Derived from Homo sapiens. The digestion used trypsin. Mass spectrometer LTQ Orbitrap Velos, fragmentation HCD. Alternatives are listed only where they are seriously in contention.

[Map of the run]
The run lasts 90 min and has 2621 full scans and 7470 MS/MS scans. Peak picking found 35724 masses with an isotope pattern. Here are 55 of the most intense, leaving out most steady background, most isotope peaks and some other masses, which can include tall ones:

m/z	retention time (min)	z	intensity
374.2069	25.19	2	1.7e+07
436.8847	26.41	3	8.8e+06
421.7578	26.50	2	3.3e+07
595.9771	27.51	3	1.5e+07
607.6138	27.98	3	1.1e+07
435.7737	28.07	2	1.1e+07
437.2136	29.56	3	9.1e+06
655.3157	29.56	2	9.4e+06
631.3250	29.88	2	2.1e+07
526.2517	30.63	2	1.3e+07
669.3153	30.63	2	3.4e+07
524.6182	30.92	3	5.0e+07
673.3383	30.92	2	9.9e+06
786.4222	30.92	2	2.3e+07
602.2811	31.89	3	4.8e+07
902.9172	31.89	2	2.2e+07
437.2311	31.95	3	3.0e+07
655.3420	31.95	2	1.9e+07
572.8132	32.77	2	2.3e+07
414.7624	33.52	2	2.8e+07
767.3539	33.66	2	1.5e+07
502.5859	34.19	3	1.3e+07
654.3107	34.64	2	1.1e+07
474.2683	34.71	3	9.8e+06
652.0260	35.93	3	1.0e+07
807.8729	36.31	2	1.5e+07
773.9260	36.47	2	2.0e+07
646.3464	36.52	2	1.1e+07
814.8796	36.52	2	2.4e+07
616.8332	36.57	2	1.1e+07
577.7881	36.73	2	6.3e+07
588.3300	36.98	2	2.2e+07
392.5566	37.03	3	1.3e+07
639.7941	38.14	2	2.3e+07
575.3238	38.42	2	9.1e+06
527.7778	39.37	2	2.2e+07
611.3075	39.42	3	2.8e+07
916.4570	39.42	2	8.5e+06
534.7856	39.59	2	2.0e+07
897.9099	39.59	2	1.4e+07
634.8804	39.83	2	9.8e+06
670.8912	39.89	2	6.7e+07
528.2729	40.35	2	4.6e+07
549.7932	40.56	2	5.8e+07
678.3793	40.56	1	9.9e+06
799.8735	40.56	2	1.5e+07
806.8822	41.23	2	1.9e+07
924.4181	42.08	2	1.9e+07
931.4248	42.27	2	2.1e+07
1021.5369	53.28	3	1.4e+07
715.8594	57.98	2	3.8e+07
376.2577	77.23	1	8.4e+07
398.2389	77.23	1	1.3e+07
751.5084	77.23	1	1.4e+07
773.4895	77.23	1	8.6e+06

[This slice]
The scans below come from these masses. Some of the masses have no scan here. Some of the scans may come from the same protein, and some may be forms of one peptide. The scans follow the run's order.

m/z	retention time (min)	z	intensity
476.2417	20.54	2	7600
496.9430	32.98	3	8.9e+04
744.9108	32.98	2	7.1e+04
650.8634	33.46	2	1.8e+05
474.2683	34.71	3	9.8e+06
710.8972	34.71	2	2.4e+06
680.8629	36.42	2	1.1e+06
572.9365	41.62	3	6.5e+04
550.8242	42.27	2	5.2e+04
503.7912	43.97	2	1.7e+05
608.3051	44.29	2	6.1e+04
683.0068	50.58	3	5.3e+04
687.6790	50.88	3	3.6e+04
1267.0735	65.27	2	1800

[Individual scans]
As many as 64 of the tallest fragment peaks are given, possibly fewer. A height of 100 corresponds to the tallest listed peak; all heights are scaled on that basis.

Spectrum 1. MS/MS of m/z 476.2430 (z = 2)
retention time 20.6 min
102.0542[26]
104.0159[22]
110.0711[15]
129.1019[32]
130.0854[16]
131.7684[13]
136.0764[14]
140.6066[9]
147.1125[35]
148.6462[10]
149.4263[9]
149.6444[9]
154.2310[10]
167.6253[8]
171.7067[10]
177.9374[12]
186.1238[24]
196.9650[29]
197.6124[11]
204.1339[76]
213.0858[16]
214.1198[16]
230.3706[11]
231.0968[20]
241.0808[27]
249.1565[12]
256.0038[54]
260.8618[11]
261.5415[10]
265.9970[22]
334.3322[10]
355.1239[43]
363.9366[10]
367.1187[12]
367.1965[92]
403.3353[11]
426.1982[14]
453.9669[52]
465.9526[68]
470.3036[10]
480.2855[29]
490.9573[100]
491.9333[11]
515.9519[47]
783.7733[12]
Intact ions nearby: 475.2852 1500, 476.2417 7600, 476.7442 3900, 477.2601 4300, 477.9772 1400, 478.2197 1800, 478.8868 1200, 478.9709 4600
Peptide matches: no peptide assigned

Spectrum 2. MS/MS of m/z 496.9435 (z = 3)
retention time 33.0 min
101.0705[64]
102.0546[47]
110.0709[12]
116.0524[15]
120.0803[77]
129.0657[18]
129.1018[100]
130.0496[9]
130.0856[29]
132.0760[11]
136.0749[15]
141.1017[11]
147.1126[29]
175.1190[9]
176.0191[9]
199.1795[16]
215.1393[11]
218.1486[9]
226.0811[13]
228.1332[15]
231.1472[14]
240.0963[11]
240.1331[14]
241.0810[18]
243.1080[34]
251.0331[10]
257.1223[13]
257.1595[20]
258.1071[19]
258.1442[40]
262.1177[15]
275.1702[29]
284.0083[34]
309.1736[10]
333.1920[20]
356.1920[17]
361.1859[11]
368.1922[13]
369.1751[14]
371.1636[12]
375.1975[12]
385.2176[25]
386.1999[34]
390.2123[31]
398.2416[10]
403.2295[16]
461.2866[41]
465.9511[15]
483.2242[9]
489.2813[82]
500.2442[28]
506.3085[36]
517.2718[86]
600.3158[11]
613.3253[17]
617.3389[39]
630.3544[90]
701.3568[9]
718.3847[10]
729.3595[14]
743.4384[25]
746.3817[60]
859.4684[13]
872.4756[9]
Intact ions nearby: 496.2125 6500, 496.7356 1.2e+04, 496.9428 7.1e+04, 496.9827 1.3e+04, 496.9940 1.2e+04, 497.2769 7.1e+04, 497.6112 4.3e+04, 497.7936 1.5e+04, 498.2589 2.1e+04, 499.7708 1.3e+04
Peptide matches:
* KFGGVQELLNQQK: 0.99
Fragment ions:
101.0705[64] Imm-Q
102.0546[47] Imm-E
110.0709[12] unknown
116.0524[15] unknown
120.0803[77] Imm-F
129.0657[18] unknown
129.1018[100] y(1)-H2O
130.0496[9] unknown
130.0856[29] y(1)-NH3
132.0760[11] unknown
136.0749[15] unknown
141.1017[11] unknown
147.1126[29] y(1)
175.1190[9] unknown
176.0191[9] unknown
199.1795[16] unknown
215.1393[11] unknown
218.1486[9] unknown
226.0811[13] unknown
228.1332[15] VQ internal
231.1472[14] unknown
240.0963[11] QE-H2O internal
240.1331[14] unknown
241.0810[18] unknown
243.1080[34] NQ internal
251.0331[10] unknown
257.1223[13] QQ internal
257.1595[20] y(2)-H2O
258.1071[19] QE internal
258.1442[40] y(2)-NH3
262.1177[15] FGG internal
275.1702[29] y(2)
284.0083[34] unknown
309.1736[10] b(6)^2+
333.1920[20] b(3)
356.1920[17] LNQ internal
361.1859[11] FGGV internal
368.1922[13] unknown
369.1751[14] unknown
371.1636[12] NQQ internal
375.1975[12] unknown
385.2176[25] y(3)-H2O
386.1999[34] y(3)-NH3
390.2123[31] b(4)
398.2416[10] unknown
403.2295[16] y(3)
461.2866[41] a(5)
465.9511[15] unknown
483.2242[9] unknown
489.2813[82] b(5)
500.2442[28] y(4)-NH3
506.3085[36] unknown
517.2718[86] y(4)
600.3158[11] b(6)-NH3
613.3253[17] y(5)-NH3
617.3389[39] b(6)
630.3544[90] y(5)
701.3568[9] unknown
718.3847[10] a(7)
729.3595[14] b(7)-NH3
743.4384[25] y(6)
746.3817[60] b(7)
859.4684[13] b(8)
872.4756[9] y(7)

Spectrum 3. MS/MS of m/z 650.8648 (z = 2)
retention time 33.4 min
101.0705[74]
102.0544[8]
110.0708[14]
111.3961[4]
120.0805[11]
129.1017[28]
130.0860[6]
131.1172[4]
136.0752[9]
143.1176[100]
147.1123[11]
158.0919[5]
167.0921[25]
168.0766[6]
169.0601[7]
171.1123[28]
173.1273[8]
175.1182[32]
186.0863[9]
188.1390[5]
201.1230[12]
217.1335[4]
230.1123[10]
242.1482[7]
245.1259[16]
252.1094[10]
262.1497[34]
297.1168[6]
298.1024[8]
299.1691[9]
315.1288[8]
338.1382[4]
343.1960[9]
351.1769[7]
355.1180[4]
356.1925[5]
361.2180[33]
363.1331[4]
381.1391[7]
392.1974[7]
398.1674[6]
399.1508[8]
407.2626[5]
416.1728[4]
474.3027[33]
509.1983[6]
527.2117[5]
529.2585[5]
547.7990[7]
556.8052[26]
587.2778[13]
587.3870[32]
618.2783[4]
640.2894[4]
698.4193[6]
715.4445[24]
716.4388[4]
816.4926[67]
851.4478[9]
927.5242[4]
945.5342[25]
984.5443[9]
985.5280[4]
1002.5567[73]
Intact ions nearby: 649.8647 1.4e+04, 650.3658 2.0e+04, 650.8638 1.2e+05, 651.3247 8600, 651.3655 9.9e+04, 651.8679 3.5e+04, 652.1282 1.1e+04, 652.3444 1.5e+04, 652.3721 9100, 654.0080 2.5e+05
Peptide matches:
* GLQGETQLLVSR: 0.99
Fragment ions:
101.0705[74] Imm-Q
102.0544[8] Imm-E
110.0708[14] unknown
111.3961[4] unknown
120.0805[11] unknown
129.1017[28] unknown
130.0860[6] unknown
131.1172[4] unknown
136.0752[9] unknown
143.1176[100] a(2)
147.1123[11] unknown
158.0919[5] y(1)-NH3
167.0921[25] unknown
168.0766[6] unknown
169.0601[7] unknown
171.1123[28] b(2)
173.1273[8] unknown
175.1182[32] y(1)
186.0863[9] QG internal
188.1390[5] unknown
201.1230[12] unknown
217.1335[4] unknown
230.1123[10] TQ internal
242.1482[7] LQ internal
245.1259[16] y(2)-NH3
252.1094[10] unknown
262.1497[34] y(2)
297.1168[6] QGE-H2O internal
298.1024[8] unknown
299.1691[9] b(3)
315.1288[8] QGE internal
338.1382[4] unknown
343.1960[9] TQL internal
351.1769[7] unknown
355.1180[4] unknown
356.1925[5] b(4)
361.2180[33] y(3)
363.1331[4] unknown
381.1391[7] unknown
392.1974[7] unknown
398.1674[6] unknown
399.1508[8] unknown
407.2626[5] unknown
416.1728[4] unknown
474.3027[33] y(4)
509.1983[6] unknown
527.2117[5] unknown
529.2585[5] unknown
547.7990[7] unknown
556.8052[26] y(10)-H2O^2+
587.2778[13] unknown
587.3870[32] y(5)
618.2783[4] unknown
640.2894[4] unknown
698.4193[6] y(6)-NH3
715.4445[24] y(6)
716.4388[4] unknown
816.4926[67] y(7)
851.4478[9] unknown
927.5242[4] y(8)-H2O
945.5342[25] y(8)
984.5443[9] y(9)-H2O
985.5280[4] y(9)-NH3
1002.5567[73] y(9)

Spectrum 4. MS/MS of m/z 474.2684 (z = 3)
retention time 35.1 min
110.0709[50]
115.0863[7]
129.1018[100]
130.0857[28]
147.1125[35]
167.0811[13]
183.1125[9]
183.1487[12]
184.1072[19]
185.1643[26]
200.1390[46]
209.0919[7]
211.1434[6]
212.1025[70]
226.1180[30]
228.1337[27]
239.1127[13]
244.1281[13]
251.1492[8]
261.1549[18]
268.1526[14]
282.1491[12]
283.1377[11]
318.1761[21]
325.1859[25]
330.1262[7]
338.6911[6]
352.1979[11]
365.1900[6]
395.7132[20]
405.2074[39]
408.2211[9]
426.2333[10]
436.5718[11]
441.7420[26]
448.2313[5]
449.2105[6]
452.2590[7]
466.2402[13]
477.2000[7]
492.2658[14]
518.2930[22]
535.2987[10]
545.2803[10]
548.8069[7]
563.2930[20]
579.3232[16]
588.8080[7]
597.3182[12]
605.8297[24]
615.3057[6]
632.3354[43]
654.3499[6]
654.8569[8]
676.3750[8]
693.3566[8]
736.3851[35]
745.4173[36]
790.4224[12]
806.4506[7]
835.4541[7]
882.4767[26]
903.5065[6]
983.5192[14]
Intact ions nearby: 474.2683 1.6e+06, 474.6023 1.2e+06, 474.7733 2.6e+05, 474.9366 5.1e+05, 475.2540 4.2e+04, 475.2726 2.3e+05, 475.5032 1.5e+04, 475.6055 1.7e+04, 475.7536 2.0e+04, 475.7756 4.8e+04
Peptide matches:
* LPNLTHLNLSGNK: 0.99
Fragment ions:
110.0709[50] Imm-H
115.0863[7] unknown
129.1018[100] y(1)-H2O
130.0857[28] y(1)-NH3
147.1125[35] y(1)
167.0811[13] unknown
183.1125[9] unknown
183.1487[12] a(2)
184.1072[19] PN-CO internal
185.1643[26] unknown
200.1390[46] NL-CO internal
209.0919[7] unknown
211.1434[6] b(2)
212.1025[70] PN internal
226.1180[30] unknown
228.1337[27] NL internal
239.1127[13] TH internal
244.1281[13] y(2)-NH3
251.1492[8] HL internal
261.1549[18] y(2)
268.1526[14] unknown
282.1491[12] unknown
283.1377[11] unknown
318.1761[21] y(3)
325.1859[25] b(3)
330.1262[7] unknown
338.6911[6] b(6)^2+
352.1979[11] LTH internal
365.1900[6] HLN internal
395.7132[20] unknown
405.2074[39] y(4)
408.2211[9] unknown
426.2333[10] PNLT internal
436.5718[11] y(12)^3+
441.7420[26] y(8)^2+
448.2313[5] unknown
449.2105[6] unknown
452.2590[7] b(8)^2+
466.2402[13] NLTH internal
477.2000[7] unknown
492.2658[14] y(9)^2+
518.2930[22] y(5)
535.2987[10] unknown
545.2803[10] unknown
548.8069[7] y(10)^2+
563.2930[20] PNLTH internal
579.3232[16] unknown
588.8080[7] unknown
597.3182[12] y(11)-NH3^2+
605.8297[24] y(11)^2+
615.3057[6] y(6)-NH3
632.3354[43] y(6)
654.3499[6] y(12)^2+
654.8569[8] y(12)^2+ M+1
676.3750[8] b(6)
693.3566[8] unknown
736.3851[35] unknown
745.4173[36] y(7)
790.4224[12] unknown
806.4506[7] unknown
835.4541[7] unknown
882.4767[26] y(8)
903.5065[6] b(8)
983.5192[14] y(9)

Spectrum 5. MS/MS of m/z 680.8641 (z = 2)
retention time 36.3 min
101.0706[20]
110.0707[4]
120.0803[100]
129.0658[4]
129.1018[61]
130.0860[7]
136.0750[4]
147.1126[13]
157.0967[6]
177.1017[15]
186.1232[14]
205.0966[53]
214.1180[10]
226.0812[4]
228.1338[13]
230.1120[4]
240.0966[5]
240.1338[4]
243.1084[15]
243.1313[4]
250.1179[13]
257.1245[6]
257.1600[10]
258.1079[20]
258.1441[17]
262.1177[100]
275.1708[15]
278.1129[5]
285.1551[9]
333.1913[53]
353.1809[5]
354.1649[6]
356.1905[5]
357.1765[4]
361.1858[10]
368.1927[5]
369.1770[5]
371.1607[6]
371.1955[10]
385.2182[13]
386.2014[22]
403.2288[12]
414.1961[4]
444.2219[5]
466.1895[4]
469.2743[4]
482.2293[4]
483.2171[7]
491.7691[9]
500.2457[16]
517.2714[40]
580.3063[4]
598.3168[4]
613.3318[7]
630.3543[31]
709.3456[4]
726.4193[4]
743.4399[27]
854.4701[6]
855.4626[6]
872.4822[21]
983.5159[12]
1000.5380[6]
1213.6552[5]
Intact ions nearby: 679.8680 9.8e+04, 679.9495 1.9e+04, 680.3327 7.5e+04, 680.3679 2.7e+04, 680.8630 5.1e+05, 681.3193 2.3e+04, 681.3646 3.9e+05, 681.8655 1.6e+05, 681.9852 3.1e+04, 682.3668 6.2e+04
Against scan 2, the neutral mass is about 128.10 Da lighter. Shared peaks include that scan's y(1), y(2), y(3), y(4), y(5), y(6) and y(7). Moved by the same mass: scan 2's b(3) to 205.0966 (b(2) here), b(4) to 262.1177 (b(3) here), b(5) to 361.1858 (b(4) here).
Peptide matches:
* FGGVQELLNQQK: 0.99
Fragment ions:
101.0706[20] Imm-Q
110.0707[4] unknown
120.0803[100] Imm-F
129.0658[4] unknown
129.1018[61] y(1)-H2O
130.0860[7] y(1)-NH3
136.0750[4] unknown
147.1126[13] y(1)
157.0967[6] GV internal
177.1017[15] a(2)
186.1232[14] unknown
205.0966[53] b(2)
214.1180[10] GGV internal
226.0812[4] unknown
228.1338[13] VQ internal
230.1120[4] QE-CO internal
240.0966[5] QE-H2O internal
240.1338[4] unknown
243.1084[15] NQ internal
243.1313[4] EL internal
250.1179[13] unknown
257.1245[6] QQ internal
257.1600[10] y(2)-H2O
258.1079[20] QE internal
258.1441[17] y(2)-NH3
262.1177[100] b(3)
275.1708[15] y(2)
278.1129[5] unknown
285.1551[9] GVQ internal
333.1913[53] a(4)
353.1809[5] unknown
354.1649[6] unknown
356.1905[5] LNQ internal
357.1765[4] VQE internal
361.1858[10] b(4)
368.1927[5] unknown
369.1770[5] unknown
371.1607[6] unknown
371.1955[10] unknown
385.2182[13] y(3)-H2O
386.2014[22] y(3)-NH3
403.2288[12] y(3)
414.1961[4] GVQE internal
444.2219[5] unknown
466.1895[4] unknown
469.2743[4] LLNQ internal
482.2293[4] unknown
483.2171[7] unknown
491.7691[9] y(8)-H2O^2+
500.2457[16] y(4)-NH3
517.2714[40] y(4)
580.3063[4] unknown
598.3168[4] unknown
613.3318[7] y(5)-NH3
630.3543[31] y(5)
709.3456[4] unknown
726.4193[4] y(6)-NH3
743.4399[27] y(6)
854.4701[6] y(7)-H2O
855.4626[6] y(7)-NH3
872.4822[21] y(7)
983.5159[12] y(8)-NH3
1000.5380[6] y(8)
1213.6552[5] y(11)

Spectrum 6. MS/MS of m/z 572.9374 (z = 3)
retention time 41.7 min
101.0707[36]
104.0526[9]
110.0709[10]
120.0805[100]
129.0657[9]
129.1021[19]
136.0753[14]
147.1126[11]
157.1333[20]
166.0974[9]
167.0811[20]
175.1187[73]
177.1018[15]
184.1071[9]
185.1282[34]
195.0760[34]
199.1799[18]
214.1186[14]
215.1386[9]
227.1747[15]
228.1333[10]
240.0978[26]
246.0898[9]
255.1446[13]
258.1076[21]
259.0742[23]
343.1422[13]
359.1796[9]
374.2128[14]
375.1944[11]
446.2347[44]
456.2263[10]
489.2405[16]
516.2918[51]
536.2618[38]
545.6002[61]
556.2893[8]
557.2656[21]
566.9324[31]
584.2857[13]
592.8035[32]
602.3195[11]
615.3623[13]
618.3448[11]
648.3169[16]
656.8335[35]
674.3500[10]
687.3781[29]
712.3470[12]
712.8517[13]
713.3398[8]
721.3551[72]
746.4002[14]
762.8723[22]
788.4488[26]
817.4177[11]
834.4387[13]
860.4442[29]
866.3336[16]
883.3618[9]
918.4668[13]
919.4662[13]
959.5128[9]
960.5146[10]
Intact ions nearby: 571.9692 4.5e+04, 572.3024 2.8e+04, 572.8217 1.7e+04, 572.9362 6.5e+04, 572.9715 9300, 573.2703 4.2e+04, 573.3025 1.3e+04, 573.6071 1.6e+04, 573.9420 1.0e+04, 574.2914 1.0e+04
Peptide matches: not identified

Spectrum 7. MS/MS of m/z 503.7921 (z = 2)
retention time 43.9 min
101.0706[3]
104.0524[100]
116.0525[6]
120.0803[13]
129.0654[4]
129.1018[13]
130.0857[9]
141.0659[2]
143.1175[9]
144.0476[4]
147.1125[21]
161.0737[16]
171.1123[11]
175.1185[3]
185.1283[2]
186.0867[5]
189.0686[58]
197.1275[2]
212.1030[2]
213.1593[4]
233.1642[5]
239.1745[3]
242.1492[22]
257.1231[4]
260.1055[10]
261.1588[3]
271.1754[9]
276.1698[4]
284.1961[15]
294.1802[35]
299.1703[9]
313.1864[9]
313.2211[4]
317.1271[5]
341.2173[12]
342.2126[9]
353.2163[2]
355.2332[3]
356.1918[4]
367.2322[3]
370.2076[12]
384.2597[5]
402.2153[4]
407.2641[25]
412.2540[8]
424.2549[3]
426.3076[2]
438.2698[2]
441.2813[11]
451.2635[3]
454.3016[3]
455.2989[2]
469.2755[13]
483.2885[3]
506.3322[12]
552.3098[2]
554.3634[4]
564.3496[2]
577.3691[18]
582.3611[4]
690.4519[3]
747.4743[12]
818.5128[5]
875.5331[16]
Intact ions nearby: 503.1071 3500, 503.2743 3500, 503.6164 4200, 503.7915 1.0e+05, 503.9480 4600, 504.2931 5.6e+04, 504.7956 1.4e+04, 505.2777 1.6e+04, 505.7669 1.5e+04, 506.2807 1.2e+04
Peptide matches:
* MGAGIAVLFK: 0.99
Fragment ions:
101.0706[3] GA-CO internal
104.0524[100] Imm-M
116.0525[6] unknown
120.0803[13] Imm-F
129.0654[4] GA internal
129.1018[13] y(1)-H2O
130.0857[9] y(1)-NH3
141.0659[2] unknown
143.1175[9] GI-CO internal
144.0476[4] unknown
147.1125[21] y(1)
161.0737[16] a(2)
171.1123[11] GI internal
175.1185[3] unknown
185.1283[2] IA internal
186.0867[5] GAG internal
189.0686[58] b(2)
197.1275[2] unknown
212.1030[2] unknown
213.1593[4] VL internal
233.1642[5] LF-CO internal
239.1745[3] unknown
242.1492[22] AGI internal
257.1231[4] unknown
260.1055[10] b(3)
261.1588[3] LF internal
271.1754[9] unknown
276.1698[4] y(2)-H2O
284.1961[15] IAV internal
294.1802[35] y(2)
299.1703[9] GAGI internal
313.1864[9] AGIA internal
313.2211[4] unknown
317.1271[5] b(4)
341.2173[12] GIAV internal
342.2126[9] unknown
353.2163[2] unknown
355.2332[3] unknown
356.1918[4] unknown
367.2322[3] unknown
370.2076[12] unknown
384.2597[5] unknown
402.2153[4] unknown
407.2641[25] y(3)
412.2540[8] unknown
424.2549[3] unknown
426.3076[2] unknown
438.2698[2] y(9)^2+
441.2813[11] unknown
451.2635[3] unknown
454.3016[3] unknown
455.2989[2] unknown
469.2755[13] unknown
483.2885[3] unknown
506.3322[12] y(4)
552.3098[2] unknown
554.3634[4] unknown
564.3496[2] unknown
577.3691[18] y(5)
582.3611[4] unknown
690.4519[3] y(6)
747.4743[12] y(7)
818.5128[5] y(8)
875.5331[16] y(9)

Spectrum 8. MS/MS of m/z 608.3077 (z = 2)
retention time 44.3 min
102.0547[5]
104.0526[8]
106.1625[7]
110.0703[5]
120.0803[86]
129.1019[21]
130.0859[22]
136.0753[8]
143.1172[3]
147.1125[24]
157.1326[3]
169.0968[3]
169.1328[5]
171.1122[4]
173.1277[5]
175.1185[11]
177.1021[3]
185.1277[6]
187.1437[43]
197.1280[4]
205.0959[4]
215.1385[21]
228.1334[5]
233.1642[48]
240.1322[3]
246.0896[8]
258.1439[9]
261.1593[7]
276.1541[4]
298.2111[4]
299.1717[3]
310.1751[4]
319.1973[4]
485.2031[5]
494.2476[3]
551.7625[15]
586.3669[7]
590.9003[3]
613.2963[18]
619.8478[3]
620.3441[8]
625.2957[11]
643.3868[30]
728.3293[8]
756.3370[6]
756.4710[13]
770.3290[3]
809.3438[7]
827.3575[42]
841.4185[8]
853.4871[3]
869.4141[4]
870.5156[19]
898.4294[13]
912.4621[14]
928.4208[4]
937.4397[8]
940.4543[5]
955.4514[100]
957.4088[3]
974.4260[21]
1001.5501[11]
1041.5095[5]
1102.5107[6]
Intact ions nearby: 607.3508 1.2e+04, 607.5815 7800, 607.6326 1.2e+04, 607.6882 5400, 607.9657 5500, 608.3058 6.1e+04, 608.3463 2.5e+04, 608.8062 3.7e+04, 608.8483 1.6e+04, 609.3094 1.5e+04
Peptide matches:
* IFGGLDMLAEK with a sodium ion in place of a proton (+21.982 Da) (unlocalised): 0.90
Fragment ions:
102.0547[5] Imm-E
104.0526[8] Imm-M
106.1625[7] unknown
110.0703[5] unknown
120.0803[86] Imm-F
129.1019[21] y(1)-H2O
130.0859[22] y(1)-NH3
136.0753[8] unknown
143.1172[3] GL-CO internal
147.1125[24] y(1)
157.1326[3] LA-CO internal
169.0968[3] unknown
169.1328[5] unknown
171.1122[4] GL internal
173.1277[5] unknown
175.1185[11] unknown
177.1021[3] FG-CO internal
185.1277[6] LA internal
187.1437[43] unknown
197.1280[4] unknown
205.0959[4] FG internal
215.1385[21] unknown
228.1334[5] GGL internal
233.1642[48] a(2)
240.1322[3] unknown
246.0896[8] unknown
258.1439[9] y(2)-H2O
261.1593[7] b(2)
276.1541[4] y(2)
298.2111[4] unknown
299.1717[3] unknown
310.1751[4] unknown
319.1973[4] unknown
485.2031[5] unknown
494.2476[3] unknown
551.7625[15] y(10)^2+
586.3669[7] unknown
590.9003[3] unknown
613.2963[18] unknown
619.8478[3] unknown
620.3441[8] unknown
625.2957[11] b(6)
643.3868[30] unknown
728.3293[8] y(6)
756.3370[6] b(7)
756.4710[13] unknown
770.3290[3] unknown
809.3438[7] unknown
827.3575[42] unknown
841.4185[8] y(7)
853.4871[3] unknown
869.4141[4] b(8)
870.5156[19] unknown
898.4294[13] y(8)
912.4621[14] a(9)
928.4208[4] unknown
937.4397[8] y(9)-H2O
940.4543[5] b(9)
955.4514[100] y(9)
957.4088[3] unknown
974.4260[21] unknown
1001.5501[11] unknown
1041.5095[5] unknown
1102.5107[6] y(10)

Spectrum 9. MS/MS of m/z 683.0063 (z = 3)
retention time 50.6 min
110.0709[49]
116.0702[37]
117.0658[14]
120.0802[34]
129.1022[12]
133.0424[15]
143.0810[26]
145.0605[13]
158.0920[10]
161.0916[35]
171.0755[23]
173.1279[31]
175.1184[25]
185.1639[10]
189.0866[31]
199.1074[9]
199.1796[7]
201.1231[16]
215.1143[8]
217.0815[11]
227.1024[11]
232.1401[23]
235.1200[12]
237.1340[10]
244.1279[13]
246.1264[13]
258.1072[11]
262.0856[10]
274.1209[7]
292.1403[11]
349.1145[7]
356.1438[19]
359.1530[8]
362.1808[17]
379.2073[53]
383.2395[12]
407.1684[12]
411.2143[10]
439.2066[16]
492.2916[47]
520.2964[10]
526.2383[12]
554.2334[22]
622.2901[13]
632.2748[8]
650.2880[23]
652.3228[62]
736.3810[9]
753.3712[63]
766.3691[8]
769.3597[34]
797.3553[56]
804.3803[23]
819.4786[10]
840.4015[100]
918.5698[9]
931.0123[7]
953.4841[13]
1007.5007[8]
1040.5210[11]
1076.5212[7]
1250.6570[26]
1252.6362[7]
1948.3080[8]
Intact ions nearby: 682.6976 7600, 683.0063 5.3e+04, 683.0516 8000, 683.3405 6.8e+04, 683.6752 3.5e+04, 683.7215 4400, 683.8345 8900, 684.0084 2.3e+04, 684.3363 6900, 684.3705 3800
Peptide matches:
* SGVDGPHFPLSLSTC(+57.02)LFGR: 0.99
Fragment ions:
110.0709[49] Imm-H
116.0702[37] unknown
117.0658[14] a(2)
120.0802[34] Imm-F
129.1022[12] unknown
133.0424[15] Imm-C(cam)
143.0810[26] unknown
145.0605[13] b(2)
158.0920[10] y(1)-NH3
161.0916[35] ST-CO internal
171.0755[23] ST-H2O internal
173.1279[31] LS-CO internal
175.1184[25] y(1)
185.1639[10] unknown
189.0866[31] ST internal
199.1074[9] unknown
199.1796[7] unknown
201.1231[16] LS internal
215.1143[8] y(2)-NH3
217.0815[11] unknown
227.1024[11] unknown
232.1401[23] y(2)
235.1200[12] PH internal
237.1340[10] unknown
244.1279[13] b(3)
246.1264[13] C(+57.02)L-CO internal
258.1072[11] unknown
262.0856[10] TC(+57.02) internal
274.1209[7] C(+57.02)L internal
292.1403[11] GPH internal
349.1145[7] STC(+57.02) internal
356.1438[19] unknown
359.1530[8] b(4)
362.1808[17] y(3)-NH3
379.2073[53] y(3)
383.2395[12] unknown
407.1684[12] DGPH internal
411.2143[10] unknown
439.2066[16] GPHF internal
492.2916[47] y(4)
520.2964[10] unknown
526.2383[12] unknown
554.2334[22] unknown
622.2901[13] a(7)
632.2748[8] b(7)-H2O
650.2880[23] b(7)
652.3228[62] y(5)
736.3810[9] unknown
753.3712[63] y(6)
766.3691[8] unknown
769.3597[34] b(15)-H2O^2+
797.3553[56] b(8)
804.3803[23] unknown
819.4786[10] unknown
840.4015[100] y(7)
918.5698[9] unknown
931.0123[7] unknown
953.4841[13] y(8)
1007.5007[8] b(10)
1040.5210[11] y(9)
1076.5212[7] b(11)-H2O
1250.6570[26] y(11)
1252.6362[7] unknown
1948.3080[8] unknown

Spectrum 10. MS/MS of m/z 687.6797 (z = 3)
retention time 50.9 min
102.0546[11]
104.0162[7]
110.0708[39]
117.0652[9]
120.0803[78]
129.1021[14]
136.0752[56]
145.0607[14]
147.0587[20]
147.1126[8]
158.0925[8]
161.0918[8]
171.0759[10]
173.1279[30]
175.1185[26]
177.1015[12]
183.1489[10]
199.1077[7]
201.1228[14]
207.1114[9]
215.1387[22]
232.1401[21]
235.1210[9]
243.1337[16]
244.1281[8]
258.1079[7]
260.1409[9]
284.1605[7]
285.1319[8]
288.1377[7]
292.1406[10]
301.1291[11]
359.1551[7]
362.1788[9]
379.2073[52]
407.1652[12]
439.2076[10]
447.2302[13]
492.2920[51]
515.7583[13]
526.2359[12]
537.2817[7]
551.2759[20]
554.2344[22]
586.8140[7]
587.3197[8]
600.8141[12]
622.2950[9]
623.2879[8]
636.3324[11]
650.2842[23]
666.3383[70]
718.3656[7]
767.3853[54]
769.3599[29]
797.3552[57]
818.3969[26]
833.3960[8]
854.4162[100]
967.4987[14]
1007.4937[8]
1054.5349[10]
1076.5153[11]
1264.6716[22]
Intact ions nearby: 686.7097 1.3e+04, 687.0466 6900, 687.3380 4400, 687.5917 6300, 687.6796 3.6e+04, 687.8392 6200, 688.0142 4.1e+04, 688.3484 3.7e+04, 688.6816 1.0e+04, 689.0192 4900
Against scan 9, the neutral mass is about 14.02 Da heavier. The peaks in common include that scan's b(4), b(7), b(8), b(10), y(1), y(2), y(3) and y(4). Shifted by that mass: scan 9's y(5) to 666.3383, y(6) to 767.3853, y(7) to 854.4162, y(8) to 967.4987, y(9) to 1054.5349.
Peptide matches:
* SGVDGPHFPLSLSTC(+71.04)LFGR: 0.90
Fragment ions:
102.0546[11] unknown
104.0162[7] unknown
110.0708[39] Imm-H
117.0652[9] a(2)
120.0803[78] Imm-F
129.1021[14] unknown
136.0752[56] unknown
145.0607[14] b(2)
147.0587[20] unknown
147.1126[8] unknown
158.0925[8] y(1)-NH3
161.0918[8] unknown
171.0759[10] unknown
173.1279[30] LS-CO internal
175.1185[26] y(1)
177.1015[12] unknown
183.1489[10] unknown
199.1077[7] unknown
201.1228[14] LS internal
207.1114[9] unknown
215.1387[22] unknown
232.1401[21] y(2)
235.1210[9] unknown
243.1337[16] unknown
244.1281[8] b(3)
258.1079[7] unknown
260.1409[9] C(+71.04)L-CO internal
284.1605[7] unknown
285.1319[8] HF internal
288.1377[7] C(+71.04)L internal
292.1406[10] GPH internal
301.1291[11] unknown
359.1551[7] b(4)
362.1788[9] y(3)-NH3
379.2073[52] y(3)
407.1652[12] DGPH internal
439.2076[10] GPHF internal
447.2302[13] unknown
492.2920[51] y(4)
515.7583[13] unknown
526.2359[12] unknown
537.2817[7] unknown
551.2759[20] unknown
554.2344[22] unknown
586.8140[7] unknown
587.3197[8] unknown
600.8141[12] unknown
622.2950[9] a(7)
623.2879[8] unknown
636.3324[11] unknown
650.2842[23] b(7)
666.3383[70] y(5)
718.3656[7] unknown
767.3853[54] y(6)
769.3599[29] a(8)
797.3552[57] b(8)
818.3969[26] unknown
833.3960[8] unknown
854.4162[100] y(7)
967.4987[14] y(8)
1007.4937[8] b(10)
1054.5349[10] y(9)
1076.5153[11] b(11)-H2O
1264.6716[22] y(11)

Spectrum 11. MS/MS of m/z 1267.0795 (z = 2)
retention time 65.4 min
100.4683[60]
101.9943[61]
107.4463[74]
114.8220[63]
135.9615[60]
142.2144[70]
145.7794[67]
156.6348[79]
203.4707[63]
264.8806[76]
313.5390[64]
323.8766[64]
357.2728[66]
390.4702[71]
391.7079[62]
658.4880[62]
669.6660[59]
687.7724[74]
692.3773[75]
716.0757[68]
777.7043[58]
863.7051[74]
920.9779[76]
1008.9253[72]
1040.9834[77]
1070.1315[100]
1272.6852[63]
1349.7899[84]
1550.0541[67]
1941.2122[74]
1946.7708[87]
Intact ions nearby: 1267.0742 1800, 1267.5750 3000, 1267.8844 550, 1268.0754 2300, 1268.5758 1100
Peptide matches: unknown

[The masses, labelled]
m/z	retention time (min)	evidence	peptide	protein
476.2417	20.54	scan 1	not assigned	-
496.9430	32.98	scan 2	KFGGVQELLNQQK	OARD1
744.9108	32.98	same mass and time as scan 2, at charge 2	KFGGVQELLNQQK	OARD1
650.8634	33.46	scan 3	GLQGETQLLVSR	MKI67
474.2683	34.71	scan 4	LPNLTHLNLSGNK	ANP32B
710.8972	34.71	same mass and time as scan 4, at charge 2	LPNLTHLNLSGNK	ANP32B
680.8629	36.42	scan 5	FGGVQELLNQQK	OARD1
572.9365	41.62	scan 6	not assigned	-
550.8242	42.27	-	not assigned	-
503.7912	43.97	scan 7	MGAGIAVLFK	OARD1
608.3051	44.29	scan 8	IFGGLDMLAEK, carrying a sodium ion in place of a proton (+21.982 Da) at an undetermined site	ANP32B
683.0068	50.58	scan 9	SGVDGPHFPLSLSTC(+57.02)LFGR	MKI67
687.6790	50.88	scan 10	SGVDGPHFPLSLSTC(+71.04)LFGR	MKI67
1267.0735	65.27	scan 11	not assigned	-

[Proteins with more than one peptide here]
- Scans 2, 5 and 7: 3 peptides of ADP-ribose glycohydrolase OARD1 (OARD1, Q9Y530). These scans cover residues 40-49 and 51-63 of its 152 residues.
- Scans 3, 9 and 10: 2 peptides of Proliferation marker protein Ki-67 (MKI67, P46013). These scans cover residues 13-31 and 279-290 of its 3256 residues.
- Scans 4 and 8: 2 peptides of Acidic leucine-rich nuclear phosphoprotein 32 family member B (ANP32B, Q92688). These scans cover residues 76-99 of its 251 residues.